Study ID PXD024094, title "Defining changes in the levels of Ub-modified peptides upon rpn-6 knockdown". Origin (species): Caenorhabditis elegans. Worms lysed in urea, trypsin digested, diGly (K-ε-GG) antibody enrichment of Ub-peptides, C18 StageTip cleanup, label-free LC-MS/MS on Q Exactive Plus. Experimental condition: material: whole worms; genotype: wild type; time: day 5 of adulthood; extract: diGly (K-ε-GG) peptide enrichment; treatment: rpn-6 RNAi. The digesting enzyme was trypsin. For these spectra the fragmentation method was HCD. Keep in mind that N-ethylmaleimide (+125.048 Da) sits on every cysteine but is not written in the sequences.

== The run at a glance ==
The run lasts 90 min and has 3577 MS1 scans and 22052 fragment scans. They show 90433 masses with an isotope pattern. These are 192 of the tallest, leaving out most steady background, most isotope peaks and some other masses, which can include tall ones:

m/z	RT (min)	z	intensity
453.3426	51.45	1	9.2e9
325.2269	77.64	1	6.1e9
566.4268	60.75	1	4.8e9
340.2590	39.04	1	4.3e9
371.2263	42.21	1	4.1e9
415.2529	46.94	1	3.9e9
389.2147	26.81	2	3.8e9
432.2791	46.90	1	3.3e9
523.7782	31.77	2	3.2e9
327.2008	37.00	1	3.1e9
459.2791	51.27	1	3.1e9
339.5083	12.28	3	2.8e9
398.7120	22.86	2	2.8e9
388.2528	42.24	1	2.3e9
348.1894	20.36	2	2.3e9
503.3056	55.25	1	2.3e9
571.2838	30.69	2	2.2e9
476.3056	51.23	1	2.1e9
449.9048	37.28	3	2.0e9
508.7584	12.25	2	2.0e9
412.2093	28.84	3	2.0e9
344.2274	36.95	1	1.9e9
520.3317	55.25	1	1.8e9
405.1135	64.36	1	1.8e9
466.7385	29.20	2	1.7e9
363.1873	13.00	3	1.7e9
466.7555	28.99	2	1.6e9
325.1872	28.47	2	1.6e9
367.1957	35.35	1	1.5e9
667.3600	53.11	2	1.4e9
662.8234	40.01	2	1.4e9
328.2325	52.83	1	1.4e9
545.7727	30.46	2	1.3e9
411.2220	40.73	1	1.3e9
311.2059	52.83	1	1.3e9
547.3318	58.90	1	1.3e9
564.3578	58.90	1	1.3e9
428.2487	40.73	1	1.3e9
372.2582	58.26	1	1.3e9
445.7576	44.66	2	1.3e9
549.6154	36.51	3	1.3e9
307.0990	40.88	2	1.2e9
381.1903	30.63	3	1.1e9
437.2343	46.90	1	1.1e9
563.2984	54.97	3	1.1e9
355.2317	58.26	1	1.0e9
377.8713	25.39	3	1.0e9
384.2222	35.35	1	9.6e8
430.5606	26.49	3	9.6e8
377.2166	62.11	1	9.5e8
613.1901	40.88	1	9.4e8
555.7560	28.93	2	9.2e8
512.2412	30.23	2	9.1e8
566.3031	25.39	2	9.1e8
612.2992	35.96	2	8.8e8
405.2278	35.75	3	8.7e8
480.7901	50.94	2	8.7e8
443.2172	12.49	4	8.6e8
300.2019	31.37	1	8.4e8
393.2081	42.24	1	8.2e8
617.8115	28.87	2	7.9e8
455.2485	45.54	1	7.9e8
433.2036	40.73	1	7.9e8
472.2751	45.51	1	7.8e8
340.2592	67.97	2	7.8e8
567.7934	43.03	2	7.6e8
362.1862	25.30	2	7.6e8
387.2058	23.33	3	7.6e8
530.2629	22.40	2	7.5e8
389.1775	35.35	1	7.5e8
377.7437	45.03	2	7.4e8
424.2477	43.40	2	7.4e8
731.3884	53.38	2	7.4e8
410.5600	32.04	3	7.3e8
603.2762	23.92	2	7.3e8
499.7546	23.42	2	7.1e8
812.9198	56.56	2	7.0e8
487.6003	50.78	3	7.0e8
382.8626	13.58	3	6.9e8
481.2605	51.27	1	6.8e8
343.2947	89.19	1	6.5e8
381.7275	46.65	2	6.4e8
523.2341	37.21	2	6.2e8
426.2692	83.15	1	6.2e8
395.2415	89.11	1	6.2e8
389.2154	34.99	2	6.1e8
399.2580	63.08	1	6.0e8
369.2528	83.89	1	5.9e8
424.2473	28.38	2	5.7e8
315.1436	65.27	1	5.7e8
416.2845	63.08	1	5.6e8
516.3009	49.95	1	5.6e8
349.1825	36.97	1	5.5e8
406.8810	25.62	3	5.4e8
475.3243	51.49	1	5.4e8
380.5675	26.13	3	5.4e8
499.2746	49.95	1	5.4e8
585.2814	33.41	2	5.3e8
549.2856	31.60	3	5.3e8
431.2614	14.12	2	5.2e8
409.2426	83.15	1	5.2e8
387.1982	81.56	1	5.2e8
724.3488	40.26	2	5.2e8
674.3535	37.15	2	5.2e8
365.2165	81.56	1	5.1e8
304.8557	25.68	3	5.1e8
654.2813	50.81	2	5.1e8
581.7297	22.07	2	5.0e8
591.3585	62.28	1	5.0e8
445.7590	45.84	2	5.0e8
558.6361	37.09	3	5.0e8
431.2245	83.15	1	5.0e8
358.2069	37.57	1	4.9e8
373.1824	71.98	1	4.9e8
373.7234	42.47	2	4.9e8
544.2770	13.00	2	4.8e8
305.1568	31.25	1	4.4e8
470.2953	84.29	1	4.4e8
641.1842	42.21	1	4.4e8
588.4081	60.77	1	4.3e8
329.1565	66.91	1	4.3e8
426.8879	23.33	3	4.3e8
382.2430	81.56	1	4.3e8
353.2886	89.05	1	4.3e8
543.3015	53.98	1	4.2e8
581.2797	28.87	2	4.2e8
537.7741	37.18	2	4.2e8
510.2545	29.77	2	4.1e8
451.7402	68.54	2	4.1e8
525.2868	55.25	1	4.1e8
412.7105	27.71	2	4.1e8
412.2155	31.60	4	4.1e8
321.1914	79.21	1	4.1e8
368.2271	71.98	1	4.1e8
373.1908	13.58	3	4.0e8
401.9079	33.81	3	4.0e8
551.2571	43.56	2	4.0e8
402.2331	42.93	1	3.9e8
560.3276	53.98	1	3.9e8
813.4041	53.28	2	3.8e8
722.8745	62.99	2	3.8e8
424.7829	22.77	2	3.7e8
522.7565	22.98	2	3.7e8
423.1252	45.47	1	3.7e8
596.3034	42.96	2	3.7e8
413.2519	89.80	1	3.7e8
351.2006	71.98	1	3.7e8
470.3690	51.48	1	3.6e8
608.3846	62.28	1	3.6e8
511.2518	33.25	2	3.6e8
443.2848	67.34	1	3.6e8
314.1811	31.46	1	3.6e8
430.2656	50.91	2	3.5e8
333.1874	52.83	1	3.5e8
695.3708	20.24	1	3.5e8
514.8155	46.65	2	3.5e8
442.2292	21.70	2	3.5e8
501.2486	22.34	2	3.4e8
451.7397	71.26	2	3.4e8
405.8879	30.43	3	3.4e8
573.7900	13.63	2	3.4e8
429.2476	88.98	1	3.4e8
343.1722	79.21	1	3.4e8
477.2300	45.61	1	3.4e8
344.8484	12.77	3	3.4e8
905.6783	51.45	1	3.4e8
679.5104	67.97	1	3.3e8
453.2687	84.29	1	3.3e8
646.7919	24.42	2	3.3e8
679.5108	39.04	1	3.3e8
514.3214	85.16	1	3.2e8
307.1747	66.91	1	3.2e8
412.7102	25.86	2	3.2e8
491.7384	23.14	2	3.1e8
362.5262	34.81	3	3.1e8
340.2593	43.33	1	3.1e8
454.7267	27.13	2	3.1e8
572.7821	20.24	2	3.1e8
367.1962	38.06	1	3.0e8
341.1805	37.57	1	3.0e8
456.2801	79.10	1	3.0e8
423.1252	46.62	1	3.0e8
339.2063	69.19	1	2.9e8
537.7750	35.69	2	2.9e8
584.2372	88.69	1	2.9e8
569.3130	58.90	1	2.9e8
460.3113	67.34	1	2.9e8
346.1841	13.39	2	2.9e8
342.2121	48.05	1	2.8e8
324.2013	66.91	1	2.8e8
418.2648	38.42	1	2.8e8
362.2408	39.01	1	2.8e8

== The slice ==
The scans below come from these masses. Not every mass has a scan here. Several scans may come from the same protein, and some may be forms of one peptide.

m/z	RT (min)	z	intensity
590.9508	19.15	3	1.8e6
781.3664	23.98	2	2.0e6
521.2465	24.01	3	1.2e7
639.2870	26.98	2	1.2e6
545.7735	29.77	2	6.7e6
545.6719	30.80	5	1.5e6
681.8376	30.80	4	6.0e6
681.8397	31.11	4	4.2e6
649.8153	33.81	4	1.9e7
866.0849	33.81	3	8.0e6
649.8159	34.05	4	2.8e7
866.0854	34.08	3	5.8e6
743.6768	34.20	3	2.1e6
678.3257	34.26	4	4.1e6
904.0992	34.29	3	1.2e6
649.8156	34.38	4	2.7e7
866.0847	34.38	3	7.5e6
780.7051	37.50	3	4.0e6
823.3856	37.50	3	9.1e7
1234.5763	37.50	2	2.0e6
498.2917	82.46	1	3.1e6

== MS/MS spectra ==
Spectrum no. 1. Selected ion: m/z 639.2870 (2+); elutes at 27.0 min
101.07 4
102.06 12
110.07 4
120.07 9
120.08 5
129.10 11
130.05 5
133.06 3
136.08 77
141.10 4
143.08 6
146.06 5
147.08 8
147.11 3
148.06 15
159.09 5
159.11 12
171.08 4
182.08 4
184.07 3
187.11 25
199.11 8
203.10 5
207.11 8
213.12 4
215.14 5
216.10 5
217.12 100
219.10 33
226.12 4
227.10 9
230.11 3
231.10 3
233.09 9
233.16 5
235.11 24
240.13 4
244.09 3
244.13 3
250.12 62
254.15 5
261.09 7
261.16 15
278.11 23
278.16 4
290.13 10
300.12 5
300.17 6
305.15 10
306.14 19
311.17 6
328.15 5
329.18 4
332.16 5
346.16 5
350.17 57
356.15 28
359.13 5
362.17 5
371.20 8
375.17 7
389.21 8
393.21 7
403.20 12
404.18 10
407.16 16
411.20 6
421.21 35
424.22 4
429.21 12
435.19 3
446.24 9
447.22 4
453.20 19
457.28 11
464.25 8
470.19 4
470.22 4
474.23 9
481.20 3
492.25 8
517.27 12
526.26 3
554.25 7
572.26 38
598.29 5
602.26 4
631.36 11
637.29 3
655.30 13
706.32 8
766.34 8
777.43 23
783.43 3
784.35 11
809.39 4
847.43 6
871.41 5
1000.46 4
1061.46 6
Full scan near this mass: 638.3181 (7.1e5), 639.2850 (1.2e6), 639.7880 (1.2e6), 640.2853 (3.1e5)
Shortlist:
* NYEGK(gg)PEEPT (99%)
From: Major facilitator superfamily (MFS) profile domain-containing protein (mct-2, Q9UAT3)
Assignments: 102.06 y1-H2O, 120.07 y1, 136.08 Imm-Y, 199.11 y2-H2O, 217.12 y2, 250.12 a2, 261.09 b2-NH3, 278.11 b2, 328.15 y3-H2O, 346.16 y3, 356.15 internal-PEE, 407.16 b3, 411.20 internal-EGK(gg)-H2O, 429.21 internal-EGK(gg), 453.20 internal-PEEP, 526.26 internal-EGK(gg)P, 554.25 y5-H2O, 572.26 y5, 598.29 internal-K(gg)PEE, 706.32 b5, 871.41 y7, 1000.46 y8, 1061.46 b8

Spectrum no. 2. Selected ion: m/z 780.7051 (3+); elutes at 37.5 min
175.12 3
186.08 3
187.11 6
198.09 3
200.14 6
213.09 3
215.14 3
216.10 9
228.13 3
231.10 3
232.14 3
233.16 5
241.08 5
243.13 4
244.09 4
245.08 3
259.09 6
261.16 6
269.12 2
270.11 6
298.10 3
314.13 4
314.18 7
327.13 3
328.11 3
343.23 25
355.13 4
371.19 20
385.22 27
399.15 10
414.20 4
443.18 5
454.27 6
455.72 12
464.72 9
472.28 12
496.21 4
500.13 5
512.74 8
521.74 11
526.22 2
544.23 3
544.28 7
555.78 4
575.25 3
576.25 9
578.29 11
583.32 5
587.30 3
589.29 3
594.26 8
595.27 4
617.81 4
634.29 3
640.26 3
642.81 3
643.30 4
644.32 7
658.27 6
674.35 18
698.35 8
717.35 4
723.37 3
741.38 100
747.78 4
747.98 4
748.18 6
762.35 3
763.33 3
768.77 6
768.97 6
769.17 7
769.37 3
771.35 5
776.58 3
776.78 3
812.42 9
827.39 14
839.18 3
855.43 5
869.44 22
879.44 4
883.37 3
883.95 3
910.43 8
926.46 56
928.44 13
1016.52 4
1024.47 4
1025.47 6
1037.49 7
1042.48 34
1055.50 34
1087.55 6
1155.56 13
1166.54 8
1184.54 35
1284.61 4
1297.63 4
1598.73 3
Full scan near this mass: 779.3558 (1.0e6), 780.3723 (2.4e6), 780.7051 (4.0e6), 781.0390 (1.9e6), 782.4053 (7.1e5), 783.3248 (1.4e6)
Shortlist:
* K(gg)AAPTDETNIEEGGAPGDEPVK selected as M+1 (99%)
From: Caveolin-1 (cav-1, Q94051)
Assignments: 198.09 internal-TN-H2O, 200.14 internal-NI-CO, 213.09 internal-ET-H2O, 215.14 internal-IE-CO, 216.10 internal-TN, 228.13 internal-NI, 231.10 internal-ET, 241.08 internal-EE-H2O, 243.13 internal-IE, 244.09 internal-EGG, 245.08 internal-DE, 259.09 internal-EE, 270.11 internal-PGD, 314.13 internal-PTD, 314.18 b2, 343.23 y3, 371.19 y7++, 385.22 b3, 399.15 internal-PGDE, 414.20 b7++, 443.18 internal-PTDE, 454.27 y4-H2O, 455.72 b8-H2O++, 464.72 b8++, 472.28 y4, 496.21 internal-PGDEP, 512.74 b9-H2O++, 521.74 b9++, 544.23 internal-PTDET, 578.29 b10++, 583.32 b5, 587.30 y5, 595.27 internal-PGDEPV, 634.29 b11-NH3++, 642.81 b11++, 643.30 b11++ isotope, 644.32 y6, 658.27 internal-PTDETN, 698.35 b6, 723.37 y7-H2O, 741.38 y7, 812.42 y8, 827.39 b7, 869.44 y9, 910.43 b8-H2O, 926.46 y10, 928.44 b8, 1024.47 b9-H2O, 1025.47 b9-H2O isotope, 1037.49 y11-H2O, 1042.48 b9, 1055.50 y11, 1155.56 b10, 1166.54 y12-H2O, 1184.54 y12, 1284.61 b11, 1297.63 y13, 1598.73 b15

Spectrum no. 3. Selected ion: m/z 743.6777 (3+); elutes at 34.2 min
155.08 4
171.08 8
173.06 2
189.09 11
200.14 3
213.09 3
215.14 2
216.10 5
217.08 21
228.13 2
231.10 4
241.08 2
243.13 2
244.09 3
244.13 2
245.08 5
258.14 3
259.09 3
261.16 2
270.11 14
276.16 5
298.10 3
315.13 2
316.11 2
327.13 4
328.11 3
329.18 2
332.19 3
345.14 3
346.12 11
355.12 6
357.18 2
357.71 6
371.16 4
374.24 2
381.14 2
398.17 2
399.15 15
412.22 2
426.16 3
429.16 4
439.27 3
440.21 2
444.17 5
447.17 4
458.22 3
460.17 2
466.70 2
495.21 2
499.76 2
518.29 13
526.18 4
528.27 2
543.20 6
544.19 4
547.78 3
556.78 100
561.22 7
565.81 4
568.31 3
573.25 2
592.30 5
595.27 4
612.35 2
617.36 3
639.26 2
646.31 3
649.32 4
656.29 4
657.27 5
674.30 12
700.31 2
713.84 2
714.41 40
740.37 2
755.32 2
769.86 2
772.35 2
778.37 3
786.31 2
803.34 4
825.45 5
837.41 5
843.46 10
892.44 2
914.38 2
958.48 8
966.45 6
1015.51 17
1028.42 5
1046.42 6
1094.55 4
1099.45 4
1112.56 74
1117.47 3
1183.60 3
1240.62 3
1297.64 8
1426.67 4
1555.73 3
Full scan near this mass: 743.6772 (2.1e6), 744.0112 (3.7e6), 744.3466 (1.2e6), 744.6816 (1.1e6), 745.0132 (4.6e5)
Shortlist:
* TDETNIEEGGAPGDEPVK(gg)EK (99%)
From: Caveolin-1 (cav-1, Q94051)
Assignments: 155.08 internal-PG, 173.06 internal-GD, 189.09 a2, 200.14 internal-NI-CO, 213.09 internal-ET-H2O, 215.14 internal-IE-CO, 216.10 internal-TN, 217.08 b2, 228.13 internal-NI, 231.10 internal-ET, 241.08 internal-EE-H2O, 243.13 internal-IE, 244.09 internal-EGG, 245.08 internal-DE, 258.14 y2-H2O, 259.09 internal-EE, 270.11 internal-PGD, 276.16 y2, 298.10 internal-EEG-H2O, 315.13 internal-EGGA, 316.11 internal-EEG, 327.13 internal-ETN-H2O, 328.11 b3-H2O, 329.18 internal-TNI, 345.14 internal-ETN, 346.12 b3, 357.18 internal-NIE, 357.71 y5++, 399.15 internal-PGDE, 429.16 b4-H2O, 439.27 internal-PVK(gg), 447.17 b4, 458.22 internal-ETNI, 460.17 internal-DETN, 518.29 y3, 543.20 b5-H2O, 544.19 b5-NH3, 547.78 y9-H2O++, 556.78 y9++, 561.22 b5, 568.31 internal-EPVK(gg), 592.30 y10++, 595.27 internal-PGDEPV, 617.36 y4, 646.31 a6, 649.32 y12++, 656.29 b6-H2O, 657.27 b6-NH3, 674.30 b6, 713.84 y13++, 714.41 y5, 778.37 y14++, 786.31 b7-NH3, 803.34 b7, 825.45 y6-H2O, 843.46 y6, 914.38 b8-H2O, 958.48 y7, 1015.51 y8, 1028.42 b10-H2O, 1046.42 b10, 1094.55 y9-H2O, 1099.45 b11-H2O, 1112.56 y9, 1117.47 b11, 1183.60 y10, 1240.62 y11, 1297.64 y12, 1426.67 y13, 1555.73 y14

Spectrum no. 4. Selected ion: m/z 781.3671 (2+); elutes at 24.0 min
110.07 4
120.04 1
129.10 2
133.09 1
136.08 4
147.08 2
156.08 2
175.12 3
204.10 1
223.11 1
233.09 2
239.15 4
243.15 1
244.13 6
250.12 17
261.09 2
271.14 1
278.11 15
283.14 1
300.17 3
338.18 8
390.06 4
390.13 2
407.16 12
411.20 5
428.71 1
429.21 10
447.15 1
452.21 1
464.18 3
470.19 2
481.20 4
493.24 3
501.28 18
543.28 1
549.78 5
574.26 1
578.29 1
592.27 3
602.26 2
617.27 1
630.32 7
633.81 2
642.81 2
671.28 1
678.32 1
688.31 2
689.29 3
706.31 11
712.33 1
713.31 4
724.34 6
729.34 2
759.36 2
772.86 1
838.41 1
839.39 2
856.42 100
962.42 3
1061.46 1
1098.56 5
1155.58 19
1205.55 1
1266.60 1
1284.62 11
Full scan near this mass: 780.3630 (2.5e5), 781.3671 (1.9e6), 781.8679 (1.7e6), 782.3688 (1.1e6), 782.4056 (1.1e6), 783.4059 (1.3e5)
Relative to scan 1, the neutral mass is about 284.16 Da heavier. Recurring here: that scan's b2, b3, b5 and b8. Shifted by that mass: scan 1's y2 to 501.28 (y4 here), y3 to 630.32 (y5 here), y5 to 856.42 (y7 here), y7 to 1155.58 (y9 here), y8 to 1284.62 (y10 here).
Shortlist:
* NYEGK(gg)PEEPTQR (99%)
From: Major facilitator superfamily (MFS) profile domain-containing protein (mct-2, Q9UAT3)
Assignments: 136.08 Imm-Y, 175.12 y1, 250.12 a2, 261.09 b2-NH3, 278.11 b2, 300.17 internal-GK(gg), 390.13 b3-NH3, 407.16 b3, 411.20 internal-EGK(gg)-H2O, 428.71 y7++, 429.21 internal-EGK(gg), 447.15 b4-NH3, 464.18 b4, 501.28 y4, 549.78 y8++, 578.29 y9++, 592.27 internal-YEGK(gg), 630.32 y5, 633.81 y10-H2O++, 642.81 y10++, 678.32 a5, 688.31 b5-H2O, 689.29 b5-NH3, 706.31 b5, 724.34 y11++, 759.36 y6, 772.86 parent-NH3++, 838.41 y7-H2O, 839.39 y7-NH3, 856.42 y7, 1061.46 b8, 1098.56 y8, 1155.58 y9, 1266.60 y10-H2O, 1284.62 y10

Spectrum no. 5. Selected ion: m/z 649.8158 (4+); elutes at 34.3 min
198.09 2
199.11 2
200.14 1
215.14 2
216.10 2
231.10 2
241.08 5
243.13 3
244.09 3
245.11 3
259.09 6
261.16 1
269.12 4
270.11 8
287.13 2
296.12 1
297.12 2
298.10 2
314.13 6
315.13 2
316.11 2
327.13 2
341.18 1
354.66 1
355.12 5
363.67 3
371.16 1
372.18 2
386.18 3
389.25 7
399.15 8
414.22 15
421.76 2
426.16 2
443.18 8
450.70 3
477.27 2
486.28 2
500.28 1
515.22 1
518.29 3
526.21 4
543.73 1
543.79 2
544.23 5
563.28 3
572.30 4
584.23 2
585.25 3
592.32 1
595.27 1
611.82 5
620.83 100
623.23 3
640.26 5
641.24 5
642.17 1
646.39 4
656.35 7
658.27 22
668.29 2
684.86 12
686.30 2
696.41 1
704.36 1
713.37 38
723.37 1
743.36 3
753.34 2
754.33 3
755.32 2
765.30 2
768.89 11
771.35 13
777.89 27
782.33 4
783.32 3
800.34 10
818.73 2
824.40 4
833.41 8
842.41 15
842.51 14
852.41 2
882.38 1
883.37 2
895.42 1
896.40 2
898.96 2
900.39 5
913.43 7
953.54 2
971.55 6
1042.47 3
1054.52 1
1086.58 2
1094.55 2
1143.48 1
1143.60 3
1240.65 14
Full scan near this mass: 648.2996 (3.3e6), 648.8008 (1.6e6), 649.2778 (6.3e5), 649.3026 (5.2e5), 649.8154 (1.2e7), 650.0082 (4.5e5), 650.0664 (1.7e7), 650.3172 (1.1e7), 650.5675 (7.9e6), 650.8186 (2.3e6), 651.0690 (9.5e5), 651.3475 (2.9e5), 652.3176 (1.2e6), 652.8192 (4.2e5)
Shortlist:
* AAPTDETNIEEGGAPGDEPVKEK(gg)K (99%)
From: Caveolin-1 (cav-1, Q94051)
Assignments: 198.09 internal-TN-H2O, 199.11 internal-PT, 215.14 internal-IE-CO, 216.10 internal-TN, 231.10 internal-ET, 241.08 internal-EE-H2O, 243.13 internal-IE, 244.09 internal-EGG, 259.09 internal-EE, 270.11 internal-PGD, 296.12 internal-PTD-H2O, 298.10 internal-EEG-H2O, 314.13 internal-PTD, 315.13 internal-EGGA, 316.11 internal-EEG, 341.18 b4, 389.25 y2, 399.15 internal-PGDE, 414.22 y10+++, 421.76 y6++, 443.18 internal-PTDE, 477.27 y7-H2O++, 486.28 y7++, 500.28 y3-H2O, 518.29 y3, 543.79 y8++, 544.23 internal-PTDET, 572.30 y9++, 585.25 b6, 595.27 internal-PGDEPV, 611.82 y10-H2O++, 620.83 y10++, 646.39 y4, 656.35 y11++, 658.27 internal-PTDETN, 668.29 b7-H2O, 684.86 y12++, 686.30 b7, 696.41 internal-PVKEK(gg), 704.36 y13-H2O++, 713.37 y13++, 768.89 y14-H2O++, 777.89 y14++, 782.33 b8-H2O, 783.32 b8-NH3, 800.34 b8, 818.73 y22+++, 833.41 y15-H2O++, 842.41 y15++, 842.51 y6, 895.42 b9-H2O, 896.40 b9-NH3, 898.96 y16++, 913.43 b9, 953.54 y7-H2O, 971.55 y7, 1042.47 b10, 1086.58 y8, 1143.60 y9, 1240.65 y10

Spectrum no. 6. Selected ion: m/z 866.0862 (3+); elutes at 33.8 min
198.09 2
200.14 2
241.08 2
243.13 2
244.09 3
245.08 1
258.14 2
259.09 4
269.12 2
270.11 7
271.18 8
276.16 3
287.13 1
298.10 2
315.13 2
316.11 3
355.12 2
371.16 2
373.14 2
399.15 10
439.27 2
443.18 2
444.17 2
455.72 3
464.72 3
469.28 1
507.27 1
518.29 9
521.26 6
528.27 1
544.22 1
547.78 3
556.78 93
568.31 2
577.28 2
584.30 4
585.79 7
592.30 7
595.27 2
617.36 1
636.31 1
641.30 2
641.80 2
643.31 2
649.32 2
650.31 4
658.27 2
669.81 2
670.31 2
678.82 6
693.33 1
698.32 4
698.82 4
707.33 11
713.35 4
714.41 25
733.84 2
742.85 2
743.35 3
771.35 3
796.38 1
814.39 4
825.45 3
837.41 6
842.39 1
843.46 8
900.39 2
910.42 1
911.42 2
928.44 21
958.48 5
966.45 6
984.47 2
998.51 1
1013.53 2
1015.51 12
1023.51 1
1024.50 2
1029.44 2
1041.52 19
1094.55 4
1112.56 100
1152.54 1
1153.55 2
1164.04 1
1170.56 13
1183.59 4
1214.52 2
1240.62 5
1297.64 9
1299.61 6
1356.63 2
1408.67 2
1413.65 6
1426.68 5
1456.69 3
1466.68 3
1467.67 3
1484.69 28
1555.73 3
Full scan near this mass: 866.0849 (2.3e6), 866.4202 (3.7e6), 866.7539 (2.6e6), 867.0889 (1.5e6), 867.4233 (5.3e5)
Compared with scan 3, the neutral mass is about 367.23 Da heavier. Shared peaks include that scan's y9++, y10, y10++, y11, y12, y12++, y13 and y14. Shifted by that mass: that scan's b2 to 584.30 (b6 here), b3 to 713.35 (b7 here), b4 to 814.39 (b8 here), b5 to 928.44 (b9 here), b6 to 1041.52 (b10 here).
Shortlist:
* KAAPTDETNIEEGGAPGDEPVK(gg)EK (99%)
From: Caveolin-1 (cav-1, Q94051)
Assignments: 200.14 b2, 241.08 internal-EE-H2O, 243.13 internal-IE, 244.09 internal-EGG, 245.08 internal-DE, 258.14 y2-H2O, 259.09 internal-EE, 270.11 internal-PGD, 271.18 b3, 276.16 y2, 298.10 internal-EEG-H2O, 315.13 internal-EGGA, 316.11 internal-EEG, 373.14 internal-EEGG, 399.15 internal-PGDE, 439.27 internal-PVK(gg), 443.18 internal-PTDE, 455.72 b9-H2O++, 464.72 b9++, 469.28 b5, 518.29 y3, 521.26 b10++, 544.22 internal-PTDET, 547.78 y9-H2O++, 556.78 y9++, 568.31 internal-EPVK(gg), 577.28 b11-NH3++, 584.30 b6, 585.79 b11++, 592.30 y10++, 595.27 internal-PGDEPV, 617.36 y4, 641.30 b12-H2O++, 641.80 b12-NH3++, 649.32 y12++, 650.31 b12++, 658.27 internal-PTDETN, 669.81 b13-H2O++, 670.31 b13-NH3++, 678.82 b13++, 698.32 b14-H2O++, 698.82 b14-NH3++, 707.33 b14++, 713.35 b7, 714.41 y5, 733.84 b15-H2O++, 742.85 b15++, 743.35 b15++ isotope, 796.38 b8-H2O, 814.39 b8, 825.45 y6-H2O, 843.46 y6, 910.42 b9-H2O, 911.42 b9-NH3, 928.44 b9, 958.48 y7, 1013.53 a10, 1015.51 y8, 1023.51 b10-H2O, 1024.50 b10-NH3, 1041.52 b10, 1094.55 y9-H2O, 1112.56 y9, 1152.54 b11-H2O, 1153.55 b11-H2O isotope, 1170.56 b11, 1183.59 y10, 1240.62 y11, 1297.64 y12, 1299.61 b12, 1356.63 b13, 1408.67 y13-H2O, 1413.65 b14, 1426.68 y13, 1456.69 a15, 1466.68 b15-H2O, 1467.67 b15-NH3, 1484.69 b15, 1555.73 y14

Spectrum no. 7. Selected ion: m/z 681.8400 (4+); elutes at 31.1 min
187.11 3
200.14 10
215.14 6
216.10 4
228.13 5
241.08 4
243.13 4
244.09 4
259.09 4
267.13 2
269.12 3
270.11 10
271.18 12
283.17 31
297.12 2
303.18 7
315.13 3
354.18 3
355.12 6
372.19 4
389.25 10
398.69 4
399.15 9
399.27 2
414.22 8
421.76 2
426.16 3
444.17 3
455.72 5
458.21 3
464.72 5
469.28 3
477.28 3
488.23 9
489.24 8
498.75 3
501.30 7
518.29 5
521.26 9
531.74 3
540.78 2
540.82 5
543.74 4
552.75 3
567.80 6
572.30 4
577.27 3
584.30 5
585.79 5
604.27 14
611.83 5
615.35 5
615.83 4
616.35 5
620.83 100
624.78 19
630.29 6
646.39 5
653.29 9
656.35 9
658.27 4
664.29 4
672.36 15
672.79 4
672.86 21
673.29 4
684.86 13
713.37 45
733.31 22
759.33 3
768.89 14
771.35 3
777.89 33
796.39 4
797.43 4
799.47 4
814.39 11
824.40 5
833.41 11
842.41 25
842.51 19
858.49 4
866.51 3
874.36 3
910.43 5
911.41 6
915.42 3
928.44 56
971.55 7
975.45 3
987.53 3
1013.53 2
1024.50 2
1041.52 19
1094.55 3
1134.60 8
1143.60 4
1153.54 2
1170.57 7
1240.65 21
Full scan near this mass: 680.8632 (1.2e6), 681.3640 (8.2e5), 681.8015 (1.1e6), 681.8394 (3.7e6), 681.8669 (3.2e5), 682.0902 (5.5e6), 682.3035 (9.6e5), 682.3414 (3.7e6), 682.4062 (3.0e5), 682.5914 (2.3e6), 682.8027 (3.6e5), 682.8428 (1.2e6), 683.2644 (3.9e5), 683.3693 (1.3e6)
Relative to scan 6, this peptide measures about 128.09 Da heavier. The peaks in common include scan 6's b6, b8, b9, b9++, b10, b10++, b11 and b11++. Moved by the same mass: that scan's y3 to 646.39 (y4 here), y5 to 842.51 (y6 here), y6 to 971.55 (y7 here), y8 to 1143.60 (y9 here), y9 to 1240.65 (y10 here).
Shortlist:
* KAAPTDETNIEEGGAPGDEPVKEK(gg)K (90%)
* KAAPTDETNIEEGGAPGDEPVKEKK(gg) (5%)
Too few site-determining ions to place the modification firmly.
From: Caveolin-1 (cav-1, Q94051)
Assignments for the first candidate: 200.14 b2, 215.14 internal-IE-CO, 216.10 internal-TN, 228.13 internal-NI, 241.08 internal-EE-H2O, 243.13 internal-IE, 244.09 internal-EGG, 259.09 internal-EE, 270.11 internal-PGD, 271.18 b3, 315.13 internal-EGGA, 354.18 internal-EK(gg)-H2O, 372.19 internal-EK(gg), 389.25 y2, 398.69 b8-H2O++, 399.15 internal-PGDE, 414.22 y10+++, 421.76 y6++, 455.72 b9-H2O++, 464.72 b9++, 469.28 b5, 477.28 y7-H2O++, 518.29 y3, 521.26 b10++, 572.30 y9++, 577.27 b11-NH3++, 584.30 b6, 585.79 b11++, 611.83 y10-H2O++, 620.83 y10++, 646.39 y4, 656.35 y11++, 658.27 internal-PTDETN, 684.86 y12++, 713.37 y13++, 768.89 y14-H2O++, 777.89 y14++, 796.39 b8-H2O, 814.39 b8, 833.41 y15-H2O++, 842.41 y15++, 842.51 y6, 910.43 b9-H2O, 911.41 b9-NH3, 928.44 b9, 971.55 y7, 1013.53 a10, 1024.50 b10-NH3, 1041.52 b10, 1143.60 y9, 1153.54 b11-NH3, 1170.57 b11, 1240.65 y10

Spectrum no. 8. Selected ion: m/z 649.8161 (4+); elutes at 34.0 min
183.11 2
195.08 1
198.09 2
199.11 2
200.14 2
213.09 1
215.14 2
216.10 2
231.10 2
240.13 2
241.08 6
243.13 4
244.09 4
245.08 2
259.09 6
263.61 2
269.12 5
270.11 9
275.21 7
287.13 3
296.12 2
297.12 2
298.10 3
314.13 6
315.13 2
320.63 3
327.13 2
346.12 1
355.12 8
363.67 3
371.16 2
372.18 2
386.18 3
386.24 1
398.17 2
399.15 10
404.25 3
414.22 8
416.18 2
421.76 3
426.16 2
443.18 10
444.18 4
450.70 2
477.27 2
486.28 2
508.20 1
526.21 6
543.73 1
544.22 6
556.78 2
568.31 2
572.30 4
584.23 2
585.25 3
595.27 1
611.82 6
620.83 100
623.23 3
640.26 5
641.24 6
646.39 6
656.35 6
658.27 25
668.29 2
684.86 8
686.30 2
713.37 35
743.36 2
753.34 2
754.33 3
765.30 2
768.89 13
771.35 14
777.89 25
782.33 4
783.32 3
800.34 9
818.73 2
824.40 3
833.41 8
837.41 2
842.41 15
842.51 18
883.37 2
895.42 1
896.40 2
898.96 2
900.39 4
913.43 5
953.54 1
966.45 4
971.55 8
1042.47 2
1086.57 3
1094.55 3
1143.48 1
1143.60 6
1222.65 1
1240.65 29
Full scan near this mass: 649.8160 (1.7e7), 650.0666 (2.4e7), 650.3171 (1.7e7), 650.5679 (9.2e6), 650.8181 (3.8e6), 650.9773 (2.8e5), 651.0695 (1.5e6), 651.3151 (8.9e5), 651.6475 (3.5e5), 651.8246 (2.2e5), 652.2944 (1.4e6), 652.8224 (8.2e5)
Same precursor as scan 5 and at about the same time. A modification may sit on another residue here, which would move the fragments between the two sites. Recurring here: that scan's y10+++, y11++, y12++, y13++, y14++, y15++, y16++ and y22+++.
Shortlist:
* AAPTDETNIEEGGAPGDEPVK(gg)EKK (99%)
From: Caveolin-1 (cav-1, Q94051)
Assignments: 198.09 internal-TN-H2O, 199.11 internal-PT, 213.09 internal-ET-H2O, 215.14 internal-IE-CO, 216.10 internal-TN, 231.10 internal-ET, 240.13 b3, 241.08 internal-EE-H2O, 243.13 internal-IE, 244.09 internal-EGG, 245.08 internal-DE, 259.09 internal-EE, 270.11 internal-PGD, 275.21 y2, 296.12 internal-PTD-H2O, 314.13 internal-PTD, 315.13 internal-EGGA, 346.12 internal-TDE, 386.24 y3-H2O, 399.15 internal-PGDE, 404.25 y3, 414.22 y10+++, 421.76 y6++, 443.18 internal-PTDE, 477.27 y7-H2O++, 486.28 y7++, 544.22 internal-PTDET, 568.31 internal-EPVK(gg), 572.30 y9++, 585.25 b6, 595.27 internal-PGDEPV, 611.82 y10-H2O++, 620.83 y10++, 646.39 y4, 656.35 y11++, 658.27 internal-PTDETN, 668.29 b7-H2O, 684.86 y12++, 686.30 b7, 713.37 y13++, 768.89 y14-H2O++, 777.89 y14++, 782.33 b8-H2O, 783.32 b8-NH3, 800.34 b8, 818.73 y22+++, 833.41 y15-H2O++, 842.41 y15++, 842.51 y6, 895.42 b9-H2O, 896.40 b9-NH3, 898.96 y16++, 913.43 b9, 953.54 y7-H2O, 971.55 y7, 1042.47 b10, 1086.57 y8, 1143.60 y9, 1222.65 y10-H2O, 1240.65 y10

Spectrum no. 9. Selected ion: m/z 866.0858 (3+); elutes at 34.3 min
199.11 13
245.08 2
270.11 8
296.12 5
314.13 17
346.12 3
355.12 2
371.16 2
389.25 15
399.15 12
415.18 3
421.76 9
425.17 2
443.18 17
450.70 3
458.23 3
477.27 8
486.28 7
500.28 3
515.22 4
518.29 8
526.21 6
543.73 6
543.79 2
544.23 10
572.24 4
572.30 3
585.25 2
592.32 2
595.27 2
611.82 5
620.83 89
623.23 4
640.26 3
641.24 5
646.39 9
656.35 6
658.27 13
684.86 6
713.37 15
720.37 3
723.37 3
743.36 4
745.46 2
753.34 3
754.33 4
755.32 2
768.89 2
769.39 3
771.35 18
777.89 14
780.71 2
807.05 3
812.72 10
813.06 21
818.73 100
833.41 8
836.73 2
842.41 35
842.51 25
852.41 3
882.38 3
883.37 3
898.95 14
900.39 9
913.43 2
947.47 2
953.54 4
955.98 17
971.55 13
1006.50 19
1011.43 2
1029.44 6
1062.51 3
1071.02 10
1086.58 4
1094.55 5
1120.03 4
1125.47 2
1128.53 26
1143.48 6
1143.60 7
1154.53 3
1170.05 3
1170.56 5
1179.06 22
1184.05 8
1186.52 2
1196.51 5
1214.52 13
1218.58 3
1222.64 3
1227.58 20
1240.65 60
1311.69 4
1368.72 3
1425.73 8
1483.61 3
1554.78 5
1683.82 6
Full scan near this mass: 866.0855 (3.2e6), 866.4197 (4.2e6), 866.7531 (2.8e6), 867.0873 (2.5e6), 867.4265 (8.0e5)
Same neutral mass as scan 8, in a different charge state and at about the same time. A modification may sit on another residue here, which would move the fragments between the two sites. Recurring here: that scan's y10++, y11++, y12++, y13++, y14++, y15++, y16++ and y22+++.
Shortlist:
* AAPTDETNIEEGGAPGDEPVKEK(gg)K (90%)
* AAPTDETNIEEGGAPGDEPVKEKK(gg) (10%)
Too few site-determining ions to place the modification firmly.
From: Caveolin-1 (cav-1, Q94051)
Assignments for the first candidate: 199.11 internal-PT, 245.08 internal-DE, 270.11 internal-PGD, 296.12 internal-PTD-H2O, 314.13 internal-PTD, 346.12 internal-TDE, 389.25 y2, 399.15 internal-PGDE, 421.76 y6++, 443.18 internal-PTDE, 458.23 internal-ETNI, 477.27 y7-H2O++, 486.28 y7++, 500.28 y3-H2O, 518.29 y3, 543.79 y8++, 544.23 internal-PTDET, 572.30 y9++, 585.25 b6, 595.27 internal-PGDEPV, 611.82 y10-H2O++, 620.83 y10++, 646.39 y4, 656.35 y11++, 658.27 internal-PTDETN, 684.86 y12++, 713.37 y13++, 745.46 y5, 768.89 y14-H2O++, 769.39 y14-H2O++ isotope, 777.89 y14++, 818.73 y22+++, 833.41 y15-H2O++, 842.41 y15++, 842.51 y6, 898.95 y16++, 913.43 b9, 947.47 y17-NH3++, 953.54 y7-H2O, 955.98 y17++, 971.55 y7, 1006.50 y18++, 1062.51 y19-NH3++, 1071.02 y19++, 1086.58 y8, 1120.03 y20-NH3++, 1128.53 y20++, 1143.60 y9, 1170.05 y21-H2O++, 1170.56 y21-H2O++ isotope, 1179.06 y21++, 1218.58 y22-H2O++, 1222.64 y10-H2O, 1227.58 y22++, 1240.65 y10, 1311.69 y11, 1368.72 y12, 1425.73 y13, 1554.78 y14, 1683.82 y15

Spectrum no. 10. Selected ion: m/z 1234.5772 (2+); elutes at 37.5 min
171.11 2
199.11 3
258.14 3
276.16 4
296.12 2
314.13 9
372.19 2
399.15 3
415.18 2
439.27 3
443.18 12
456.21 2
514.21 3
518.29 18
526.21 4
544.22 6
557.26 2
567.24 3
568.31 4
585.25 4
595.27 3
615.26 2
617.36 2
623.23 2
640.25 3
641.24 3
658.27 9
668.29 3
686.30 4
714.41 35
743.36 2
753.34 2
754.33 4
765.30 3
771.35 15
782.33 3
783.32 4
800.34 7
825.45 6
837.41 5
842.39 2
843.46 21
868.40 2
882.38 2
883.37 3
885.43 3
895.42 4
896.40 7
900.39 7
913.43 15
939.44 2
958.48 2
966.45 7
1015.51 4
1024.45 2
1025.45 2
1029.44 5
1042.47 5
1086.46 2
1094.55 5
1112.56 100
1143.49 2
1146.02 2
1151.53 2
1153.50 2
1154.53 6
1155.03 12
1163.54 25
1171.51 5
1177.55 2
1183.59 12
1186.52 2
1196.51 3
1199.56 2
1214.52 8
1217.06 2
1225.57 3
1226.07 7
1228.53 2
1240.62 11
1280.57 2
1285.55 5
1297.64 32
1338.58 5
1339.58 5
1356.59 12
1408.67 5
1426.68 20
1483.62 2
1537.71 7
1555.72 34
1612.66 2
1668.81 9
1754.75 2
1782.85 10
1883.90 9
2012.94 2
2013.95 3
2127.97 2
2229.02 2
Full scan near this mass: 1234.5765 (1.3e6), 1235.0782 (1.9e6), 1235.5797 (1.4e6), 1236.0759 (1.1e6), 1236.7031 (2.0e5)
Relative to scan 5, this peptide measures about 128.09 Da lighter. Shared peaks include that scan's b6, b7, b8, b9 and b10. Shifted by that mass: scan 5's y4 to 518.29 (y3 here), y6 to 714.41 (y5 here), y7 to 843.46 (y6 here), y8 to 958.48 (y7 here), y9 to 1015.51 (y8 here).
Shortlist:
* AAPTDETNIEEGGAPGDEPVK(gg)EK (99%)
From: Caveolin-1 (cav-1, Q94051)
Assignments: 171.11 internal-PT-CO, 199.11 internal-PT, 258.14 y2-H2O, 276.16 y2, 296.12 internal-PTD-H2O, 314.13 internal-PTD, 372.19 internal-K(gg)E, 399.15 internal-PGDE, 439.27 internal-PVK(gg), 443.18 internal-PTDE, 456.21 b5, 518.29 y3, 544.22 internal-PTDET, 557.26 a6, 567.24 b6-H2O, 568.31 internal-EPVK(gg), 585.25 b6, 595.27 internal-PGDEPV, 617.36 y4, 658.27 internal-PTDETN, 668.29 b7-H2O, 686.30 b7, 714.41 y5, 782.33 b8-H2O, 783.32 b8-NH3, 800.34 b8, 825.45 y6-H2O, 843.46 y6, 885.43 a9, 895.42 b9-H2O, 896.40 b9-NH3, 913.43 b9, 958.48 y7, 1015.51 y8, 1024.45 b10-H2O, 1025.45 b10-NH3, 1042.47 b10, 1094.55 y9-H2O, 1112.56 y9, 1153.50 b11-H2O, 1154.53 y21-H2O++, 1155.03 y21-NH3++, 1163.54 y21++, 1171.51 b11, 1183.59 y10, 1225.57 parent-H2O++, 1226.07 parent-NH3++, 1228.53 b12, 1240.62 y11, 1285.55 b13, 1297.64 y12, 1338.58 b14-H2O, 1339.58 b14-NH3, 1356.59 b14, 1408.67 y13-H2O, 1426.68 y13, 1537.71 y14-H2O, 1555.72 y14, 1668.81 y15, 1754.75 b18, 1782.85 y16, 1883.90 y17, 2012.94 y18, 2013.95 y18 isotope, 2127.97 y19, 2229.02 y20

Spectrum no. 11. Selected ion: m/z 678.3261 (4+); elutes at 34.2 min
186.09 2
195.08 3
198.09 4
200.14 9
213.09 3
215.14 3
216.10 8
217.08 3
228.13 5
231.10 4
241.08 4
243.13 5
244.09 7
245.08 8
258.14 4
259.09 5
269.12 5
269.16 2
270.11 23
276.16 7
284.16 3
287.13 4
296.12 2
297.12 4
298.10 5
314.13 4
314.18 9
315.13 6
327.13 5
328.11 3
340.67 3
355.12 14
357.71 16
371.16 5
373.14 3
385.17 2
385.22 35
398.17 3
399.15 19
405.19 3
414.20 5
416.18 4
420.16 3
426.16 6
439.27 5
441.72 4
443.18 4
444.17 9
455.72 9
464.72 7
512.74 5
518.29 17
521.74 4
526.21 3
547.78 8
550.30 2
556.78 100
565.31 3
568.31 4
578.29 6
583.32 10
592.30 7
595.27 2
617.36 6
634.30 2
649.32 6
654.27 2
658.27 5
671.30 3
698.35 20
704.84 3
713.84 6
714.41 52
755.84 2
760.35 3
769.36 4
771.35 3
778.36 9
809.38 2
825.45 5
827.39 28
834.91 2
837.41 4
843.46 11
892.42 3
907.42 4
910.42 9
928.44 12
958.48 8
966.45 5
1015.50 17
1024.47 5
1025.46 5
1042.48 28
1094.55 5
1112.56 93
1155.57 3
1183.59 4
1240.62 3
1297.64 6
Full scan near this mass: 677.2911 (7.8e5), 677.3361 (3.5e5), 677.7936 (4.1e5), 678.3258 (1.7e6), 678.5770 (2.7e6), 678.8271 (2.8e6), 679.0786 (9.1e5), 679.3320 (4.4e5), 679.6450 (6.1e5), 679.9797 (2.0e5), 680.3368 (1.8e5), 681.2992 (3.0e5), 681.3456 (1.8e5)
Against scan 6, the neutral mass is about 114.04 Da heavier. The peaks in common include scan 6's y8, y9, y9++, y10, y10++, y11, y12 and y12++. Shifted by that mass: scan 6's b2 to 314.18, b3 to 385.22, b5 to 583.32, b6 to 698.35, b7 to 827.39.
Shortlist:
* K(gg)AAPTDETNIEEGGAPGDEPVK(gg)EK (85%)
From: Caveolin-1 (cav-1, Q94051)
Assignments: 186.09 internal-GGA, 198.09 internal-TN-H2O, 200.14 internal-NI-CO, 213.09 internal-ET-H2O, 215.14 internal-IE-CO, 216.10 internal-TN, 217.08 internal-TD, 228.13 internal-NI, 231.10 internal-ET, 241.08 internal-EE-H2O, 243.13 internal-IE, 244.09 internal-EGG, 245.08 internal-DE, 258.14 y2-H2O, 259.09 internal-EE, 270.11 internal-PGD, 276.16 y2, 296.12 internal-PTD-H2O, 314.13 internal-PTD, 314.18 b2, 315.13 internal-EGGA, 340.67 b6-H2O++, 357.71 y5++, 373.14 internal-EEGG, 385.17 internal-APTD, 385.22 b3, 399.15 internal-PGDE, 405.19 b7-H2O++, 414.20 b7++, 439.27 internal-PVK(gg), 443.18 internal-PTDE, 455.72 b8-H2O++, 464.72 b8++, 512.74 b9-H2O++, 518.29 y3, 521.74 b9++, 547.78 y9-H2O++, 556.78 y9++, 565.31 b5-H2O, 568.31 internal-EPVK(gg), 578.29 b10++, 583.32 b5, 592.30 y10++, 595.27 internal-PGDEPV, 617.36 y4, 634.30 b11-NH3++, 649.32 y12++, 658.27 internal-PTDETN, 698.35 b6, 704.84 y13-H2O++, 713.84 y13++, 714.41 y5, 755.84 b14-NH3++, 769.36 y14-H2O++, 778.36 y14++, 809.38 b7-H2O, 825.45 y6-H2O, 827.39 b7, 834.91 y15++, 843.46 y6, 910.42 b8-H2O, 928.44 b8, 958.48 y7, 1015.50 y8, 1024.47 b9-H2O, 1025.46 b9-NH3, 1042.48 b9, 1094.55 y9-H2O, 1112.56 y9, 1155.57 b10, 1183.59 y10, 1240.62 y11, 1297.64 y12

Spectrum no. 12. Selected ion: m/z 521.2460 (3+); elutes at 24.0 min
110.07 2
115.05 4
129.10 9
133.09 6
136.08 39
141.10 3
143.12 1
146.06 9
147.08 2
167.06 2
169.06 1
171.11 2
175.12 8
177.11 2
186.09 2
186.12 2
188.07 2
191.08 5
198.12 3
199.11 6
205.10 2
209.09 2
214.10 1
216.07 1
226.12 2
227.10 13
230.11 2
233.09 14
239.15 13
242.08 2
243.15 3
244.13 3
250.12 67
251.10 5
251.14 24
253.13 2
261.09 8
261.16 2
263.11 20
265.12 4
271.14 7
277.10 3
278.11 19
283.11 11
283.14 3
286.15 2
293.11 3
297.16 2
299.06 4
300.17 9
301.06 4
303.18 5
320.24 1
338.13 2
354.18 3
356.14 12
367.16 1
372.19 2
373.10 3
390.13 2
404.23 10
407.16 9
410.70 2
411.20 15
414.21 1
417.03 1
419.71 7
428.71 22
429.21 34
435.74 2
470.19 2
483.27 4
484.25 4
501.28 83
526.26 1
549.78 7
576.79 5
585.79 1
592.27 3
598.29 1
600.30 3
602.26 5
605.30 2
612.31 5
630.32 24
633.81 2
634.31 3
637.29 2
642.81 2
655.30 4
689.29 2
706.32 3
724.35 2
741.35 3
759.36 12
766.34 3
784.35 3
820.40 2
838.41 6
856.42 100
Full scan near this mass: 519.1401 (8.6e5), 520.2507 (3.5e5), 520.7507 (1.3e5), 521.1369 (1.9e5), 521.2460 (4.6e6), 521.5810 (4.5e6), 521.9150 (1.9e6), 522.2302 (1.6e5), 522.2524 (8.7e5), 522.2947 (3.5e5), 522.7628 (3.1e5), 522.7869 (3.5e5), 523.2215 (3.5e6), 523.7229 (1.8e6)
Same neutral mass as scan 4, in a different charge state and at about the same time. Shared peaks include scan 4's y4, y5, y6, y7, y7++, y8++, y10++ and y11++.
Shortlist:
* NYEGK(gg)PEEPTQR (99%)
From: Major facilitator superfamily (MFS) profile domain-containing protein (mct-2, Q9UAT3)
Assignments: 136.08 Imm-Y, 171.11 internal-PT-CO, 175.12 y1, 199.11 internal-PT, 209.09 internal-PE-H2O, 227.10 internal-PE, 230.11 internal-TQ, 250.12 a2, 251.14 y4++, 261.09 b2-NH3, 265.12 internal-YE-CO, 278.11 b2, 286.15 y2-NH3, 293.11 internal-YE, 300.17 internal-GK(gg), 303.18 y2, 338.13 internal-PEE-H2O, 356.14 internal-PEE, 390.13 b3-NH3, 404.23 y3, 407.16 b3, 411.20 internal-EGK(gg)-H2O, 419.71 y7-H2O++, 428.71 y7++, 429.21 internal-EGK(gg), 483.27 y4-H2O, 484.25 y4-NH3, 501.28 y4, 526.26 internal-EGK(gg)P, 549.78 y8++, 592.27 internal-YEGK(gg), 598.29 internal-K(gg)PEE, 612.31 y5-H2O, 630.32 y5, 633.81 y10-H2O++, 634.31 y10-H2O++ isotope, 642.81 y10++, 689.29 b5-NH3, 706.32 b5, 724.35 y11++, 741.35 y6-H2O, 759.36 y6, 838.41 y7-H2O, 856.42 y7

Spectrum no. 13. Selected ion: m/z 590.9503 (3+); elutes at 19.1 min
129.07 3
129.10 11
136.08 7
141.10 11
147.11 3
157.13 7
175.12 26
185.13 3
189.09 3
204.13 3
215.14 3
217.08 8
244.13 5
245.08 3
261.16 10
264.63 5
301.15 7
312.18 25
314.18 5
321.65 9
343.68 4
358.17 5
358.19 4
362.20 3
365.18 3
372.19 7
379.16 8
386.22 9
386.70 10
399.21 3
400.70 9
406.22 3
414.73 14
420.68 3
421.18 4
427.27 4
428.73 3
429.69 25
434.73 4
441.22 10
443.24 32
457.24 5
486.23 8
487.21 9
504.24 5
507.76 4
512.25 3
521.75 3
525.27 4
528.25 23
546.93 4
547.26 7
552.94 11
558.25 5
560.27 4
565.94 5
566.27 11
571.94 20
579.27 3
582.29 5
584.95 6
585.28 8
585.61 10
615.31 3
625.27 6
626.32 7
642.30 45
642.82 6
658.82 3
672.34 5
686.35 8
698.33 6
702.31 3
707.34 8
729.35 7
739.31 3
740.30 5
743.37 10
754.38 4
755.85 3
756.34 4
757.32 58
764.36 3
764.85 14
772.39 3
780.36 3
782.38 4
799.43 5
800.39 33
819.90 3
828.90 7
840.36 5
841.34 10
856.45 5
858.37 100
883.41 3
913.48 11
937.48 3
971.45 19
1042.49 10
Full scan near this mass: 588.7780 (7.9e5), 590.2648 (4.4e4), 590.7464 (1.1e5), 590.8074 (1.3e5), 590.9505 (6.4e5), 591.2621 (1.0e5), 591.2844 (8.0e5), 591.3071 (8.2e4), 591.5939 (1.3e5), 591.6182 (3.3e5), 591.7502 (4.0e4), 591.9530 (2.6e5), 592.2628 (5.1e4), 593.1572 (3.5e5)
Shortlist: unidentified

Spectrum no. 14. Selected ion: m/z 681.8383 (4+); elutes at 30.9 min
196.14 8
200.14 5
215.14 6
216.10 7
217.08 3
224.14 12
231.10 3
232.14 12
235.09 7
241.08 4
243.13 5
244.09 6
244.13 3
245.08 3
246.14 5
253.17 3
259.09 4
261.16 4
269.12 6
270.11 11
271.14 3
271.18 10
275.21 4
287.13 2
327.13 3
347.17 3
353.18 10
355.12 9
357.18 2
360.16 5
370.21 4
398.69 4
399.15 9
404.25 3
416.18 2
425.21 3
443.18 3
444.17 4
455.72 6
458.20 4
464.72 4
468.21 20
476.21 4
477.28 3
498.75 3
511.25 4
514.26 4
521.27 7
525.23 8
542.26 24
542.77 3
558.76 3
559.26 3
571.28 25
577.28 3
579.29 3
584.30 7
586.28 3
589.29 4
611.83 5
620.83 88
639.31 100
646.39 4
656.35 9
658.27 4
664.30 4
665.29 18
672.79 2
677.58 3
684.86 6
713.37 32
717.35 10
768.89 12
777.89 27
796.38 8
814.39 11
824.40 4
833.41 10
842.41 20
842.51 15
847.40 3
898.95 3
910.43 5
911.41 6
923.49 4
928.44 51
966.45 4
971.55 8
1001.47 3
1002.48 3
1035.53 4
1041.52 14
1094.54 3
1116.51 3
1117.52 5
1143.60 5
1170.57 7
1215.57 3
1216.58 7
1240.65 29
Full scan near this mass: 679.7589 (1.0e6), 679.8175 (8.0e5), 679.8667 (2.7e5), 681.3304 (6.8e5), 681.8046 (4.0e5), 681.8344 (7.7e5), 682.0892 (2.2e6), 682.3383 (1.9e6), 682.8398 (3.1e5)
Same precursor as scan 7 and at about the same time. A modification may sit on another residue here, which would move the fragments between the two sites. Recurring here: that scan's y9, y10, y10++, y11++, y12++, y13++, y14++ and y15++.
Shortlist:
* KAAPTDETNIEEGGAPGDEPVK(gg)EKK (95%)
From: Caveolin-1 (cav-1, Q94051)
Assignments: 200.14 b2, 215.14 internal-IE-CO, 216.10 internal-TN, 217.08 internal-TD, 231.10 internal-ET, 241.08 internal-EE-H2O, 243.13 internal-IE, 244.09 internal-EGG, 245.08 internal-DE, 253.17 b3-H2O, 259.09 internal-EE, 270.11 internal-PGD, 271.18 b3, 275.21 y2, 357.18 b7++, 398.69 b8-H2O++, 399.15 internal-PGDE, 404.25 y3, 443.18 internal-PTDE, 455.72 b9-H2O++, 464.72 b9++, 477.28 y7-H2O++, 521.27 b10++, 577.28 b11-NH3++, 584.30 b6, 611.83 y10-H2O++, 620.83 y10++, 646.39 y4, 656.35 y11++, 658.27 internal-PTDETN, 677.58 parent-NH3++++, 684.86 y12++, 713.37 y13++, 768.89 y14-H2O++, 777.89 y14++, 796.38 b8-H2O, 814.39 b8, 833.41 y15-H2O++, 842.41 y15++, 842.51 y6, 898.95 y16++, 910.43 b9-H2O, 911.41 b9-NH3, 928.44 b9, 971.55 y7, 1041.52 b10, 1143.60 y9, 1170.57 b11, 1240.65 y10

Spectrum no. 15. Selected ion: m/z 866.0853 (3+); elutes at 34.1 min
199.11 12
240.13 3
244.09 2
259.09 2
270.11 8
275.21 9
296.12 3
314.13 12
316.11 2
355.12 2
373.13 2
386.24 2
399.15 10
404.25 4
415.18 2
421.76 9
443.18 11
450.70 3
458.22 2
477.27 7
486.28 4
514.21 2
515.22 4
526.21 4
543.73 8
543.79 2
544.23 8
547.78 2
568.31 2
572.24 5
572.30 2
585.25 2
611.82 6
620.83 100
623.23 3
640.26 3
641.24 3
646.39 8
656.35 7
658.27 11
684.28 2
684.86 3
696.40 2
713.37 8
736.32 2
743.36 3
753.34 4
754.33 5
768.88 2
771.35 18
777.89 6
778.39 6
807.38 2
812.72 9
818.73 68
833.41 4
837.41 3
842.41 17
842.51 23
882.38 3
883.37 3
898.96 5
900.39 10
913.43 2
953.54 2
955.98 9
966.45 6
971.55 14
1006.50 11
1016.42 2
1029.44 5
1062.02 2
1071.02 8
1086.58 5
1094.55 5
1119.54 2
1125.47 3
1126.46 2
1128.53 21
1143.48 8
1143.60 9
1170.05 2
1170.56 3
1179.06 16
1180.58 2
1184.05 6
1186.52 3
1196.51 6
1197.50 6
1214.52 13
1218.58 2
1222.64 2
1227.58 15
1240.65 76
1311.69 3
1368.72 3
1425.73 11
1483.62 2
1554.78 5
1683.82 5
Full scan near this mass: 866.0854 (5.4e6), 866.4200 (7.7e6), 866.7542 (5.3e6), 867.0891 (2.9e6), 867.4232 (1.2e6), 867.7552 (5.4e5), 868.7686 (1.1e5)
Same neutral mass as scan 5, in a different charge state and at about the same time. A modification may sit on another residue here, which would move the fragments between the two sites. Shared peaks include that scan's y10++, y11++, y12++, y13++, y14++, y15++, y16++ and y22+++.
Shortlist:
* AAPTDETNIEEGGAPGDEPVK(gg)EKK (99%)
From: Caveolin-1 (cav-1, Q94051)
Assignments: 199.11 internal-PT, 240.13 b3, 244.09 internal-EGG, 259.09 internal-EE, 270.11 internal-PGD, 275.21 y2, 296.12 internal-PTD-H2O, 314.13 internal-PTD, 316.11 internal-EEG, 373.13 internal-EEGG, 386.24 y3-H2O, 399.15 internal-PGDE, 404.25 y3, 421.76 y6++, 443.18 internal-PTDE, 458.22 internal-ETNI, 477.27 y7-H2O++, 486.28 y7++, 543.79 y8++, 544.23 internal-PTDET, 568.31 internal-EPVK(gg), 572.30 y9++, 585.25 b6, 611.82 y10-H2O++, 620.83 y10++, 646.39 y4, 656.35 y11++, 658.27 internal-PTDETN, 684.86 y12++, 696.40 internal-PVK(gg)EK, 713.37 y13++, 768.88 y14-H2O++, 777.89 y14++, 778.39 y14++ isotope, 818.73 y22+++, 833.41 y15-H2O++, 842.41 y15++, 842.51 y6, 898.96 y16++, 913.43 b9, 953.54 y7-H2O, 955.98 y17++, 971.55 y7, 1006.50 y18++, 1062.02 y19-H2O++, 1071.02 y19++, 1086.58 y8, 1119.54 y20-H2O++, 1128.53 y20++, 1143.60 y9, 1170.05 y21-H2O++, 1179.06 y21++, 1218.58 y22-H2O++, 1222.64 y10-H2O, 1227.58 y22++, 1240.65 y10, 1311.69 y11, 1368.72 y12, 1425.73 y13, 1554.78 y14, 1683.82 y15

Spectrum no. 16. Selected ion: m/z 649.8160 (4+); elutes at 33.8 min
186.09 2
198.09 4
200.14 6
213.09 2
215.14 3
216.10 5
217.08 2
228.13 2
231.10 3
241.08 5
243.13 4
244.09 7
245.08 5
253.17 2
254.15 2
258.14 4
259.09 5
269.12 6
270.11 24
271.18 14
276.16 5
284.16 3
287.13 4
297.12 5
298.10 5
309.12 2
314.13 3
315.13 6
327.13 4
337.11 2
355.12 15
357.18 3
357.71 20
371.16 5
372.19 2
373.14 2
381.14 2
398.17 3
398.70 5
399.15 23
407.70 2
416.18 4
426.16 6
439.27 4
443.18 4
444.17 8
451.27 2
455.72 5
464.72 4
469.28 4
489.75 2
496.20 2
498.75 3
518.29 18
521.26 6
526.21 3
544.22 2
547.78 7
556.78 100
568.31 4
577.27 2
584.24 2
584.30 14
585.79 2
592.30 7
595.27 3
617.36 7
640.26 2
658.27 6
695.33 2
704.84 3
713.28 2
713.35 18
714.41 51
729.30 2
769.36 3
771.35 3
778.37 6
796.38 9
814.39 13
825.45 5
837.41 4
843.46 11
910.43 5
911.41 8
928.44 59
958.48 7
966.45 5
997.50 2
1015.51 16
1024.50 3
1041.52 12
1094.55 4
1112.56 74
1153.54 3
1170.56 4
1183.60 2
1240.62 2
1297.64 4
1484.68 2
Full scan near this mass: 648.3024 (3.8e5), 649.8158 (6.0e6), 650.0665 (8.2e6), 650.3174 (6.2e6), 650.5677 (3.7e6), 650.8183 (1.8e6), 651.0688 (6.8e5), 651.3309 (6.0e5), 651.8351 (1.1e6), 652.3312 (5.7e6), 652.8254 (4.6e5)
The same neutral mass as scan 6, in a different charge state and at about the same time. Shared peaks include that scan's y7, y8, y9, y9++, y10, y10++, y11 and y12.
Shortlist:
* KAAPTDETNIEEGGAPGDEPVK(gg)EK (99%)
From: Caveolin-1 (cav-1, Q94051)
Assignments: 186.09 internal-GGA, 198.09 internal-TN-H2O, 200.14 b2, 213.09 internal-ET-H2O, 215.14 internal-IE-CO, 216.10 internal-TN, 217.08 internal-TD, 228.13 internal-NI, 231.10 internal-ET, 241.08 internal-EE-H2O, 243.13 internal-IE, 244.09 internal-EGG, 245.08 internal-DE, 253.17 b3-H2O, 254.15 b3-NH3, 258.14 y2-H2O, 259.09 internal-EE, 270.11 internal-PGD, 271.18 b3, 276.16 y2, 314.13 internal-PTD, 315.13 internal-EGGA, 357.18 b7++, 357.71 y5++, 372.19 internal-K(gg)E, 373.14 internal-EEGG, 398.70 b8-H2O++, 399.15 internal-PGDE, 407.70 b8++, 439.27 internal-PVK(gg), 443.18 internal-PTDE, 451.27 b5-H2O, 455.72 b9-H2O++, 464.72 b9++, 469.28 b5, 496.20 internal-PGDEP, 518.29 y3, 521.26 b10++, 544.22 internal-PTDET, 547.78 y9-H2O++, 556.78 y9++, 568.31 internal-EPVK(gg), 577.27 b11-NH3++, 584.30 b6, 585.79 b11++, 592.30 y10++, 595.27 internal-PGDEPV, 617.36 y4, 658.27 internal-PTDETN, 695.33 b7-H2O, 704.84 y13-H2O++, 713.35 b7, 714.41 y5, 769.36 y14-H2O++, 778.37 y14++, 796.38 b8-H2O, 814.39 b8, 825.45 y6-H2O, 843.46 y6, 910.43 b9-H2O, 911.41 b9-NH3, 928.44 b9, 958.48 y7, 997.50 y8-H2O, 1015.51 y8, 1024.50 b10-NH3, 1041.52 b10, 1094.55 y9-H2O, 1112.56 y9, 1153.54 b11-NH3, 1170.56 b11, 1183.60 y10, 1240.62 y11, 1297.64 y12, 1484.68 b15

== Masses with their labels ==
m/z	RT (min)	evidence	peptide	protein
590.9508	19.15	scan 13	unknown	-
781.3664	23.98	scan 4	NYEGK(gg)PEEPTQR	mct-2
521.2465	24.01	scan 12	NYEGK(gg)PEEPTQR	mct-2
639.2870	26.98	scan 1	NYEGK(gg)PEEPT	mct-2
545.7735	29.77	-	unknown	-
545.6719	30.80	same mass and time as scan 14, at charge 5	KAAPTDETNIEEGGAPGDEPVK(gg)EKK	cav-1
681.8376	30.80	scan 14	KAAPTDETNIEEGGAPGDEPVK(gg)EKK	cav-1
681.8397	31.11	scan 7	KAAPTDETNIEEGGAPGDEPVKEK(gg)K (site uncertain)	cav-1
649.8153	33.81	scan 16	KAAPTDETNIEEGGAPGDEPVK(gg)EK	cav-1
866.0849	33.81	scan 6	KAAPTDETNIEEGGAPGDEPVK(gg)EK	cav-1
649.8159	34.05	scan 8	AAPTDETNIEEGGAPGDEPVK(gg)EKK	cav-1
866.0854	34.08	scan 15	AAPTDETNIEEGGAPGDEPVK(gg)EKK	cav-1
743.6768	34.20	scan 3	TDETNIEEGGAPGDEPVK(gg)EK	cav-1
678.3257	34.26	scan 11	K(gg)AAPTDETNIEEGGAPGDEPVK(gg)EK	cav-1
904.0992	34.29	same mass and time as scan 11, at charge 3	K(gg)AAPTDETNIEEGGAPGDEPVK(gg)EK	cav-1
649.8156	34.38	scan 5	AAPTDETNIEEGGAPGDEPVKEK(gg)K	cav-1
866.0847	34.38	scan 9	AAPTDETNIEEGGAPGDEPVKEK(gg)K (site uncertain)	cav-1
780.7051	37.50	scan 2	K(gg)AAPTDETNIEEGGAPGDEPVK selected as M+1	cav-1
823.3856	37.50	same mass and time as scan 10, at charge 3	AAPTDETNIEEGGAPGDEPVK(gg)EK	cav-1
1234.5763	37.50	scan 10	AAPTDETNIEEGGAPGDEPVK(gg)EK	cav-1
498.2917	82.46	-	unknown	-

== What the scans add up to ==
- Scans 1, 4 and 12: 2 peptides of Major facilitator superfamily (MFS) profile domain-containing protein (mct-2, Q9UAT3). These scans cover residues 242-253 of its 544 residues.
- Scans 2, 3, 5, 6, 7, 8, 9, 10, 11, 14, 15 and 16: 6 peptides of Caveolin-1 (cav-1, Q94051). These scans cover residues 51-75 of its 235 residues.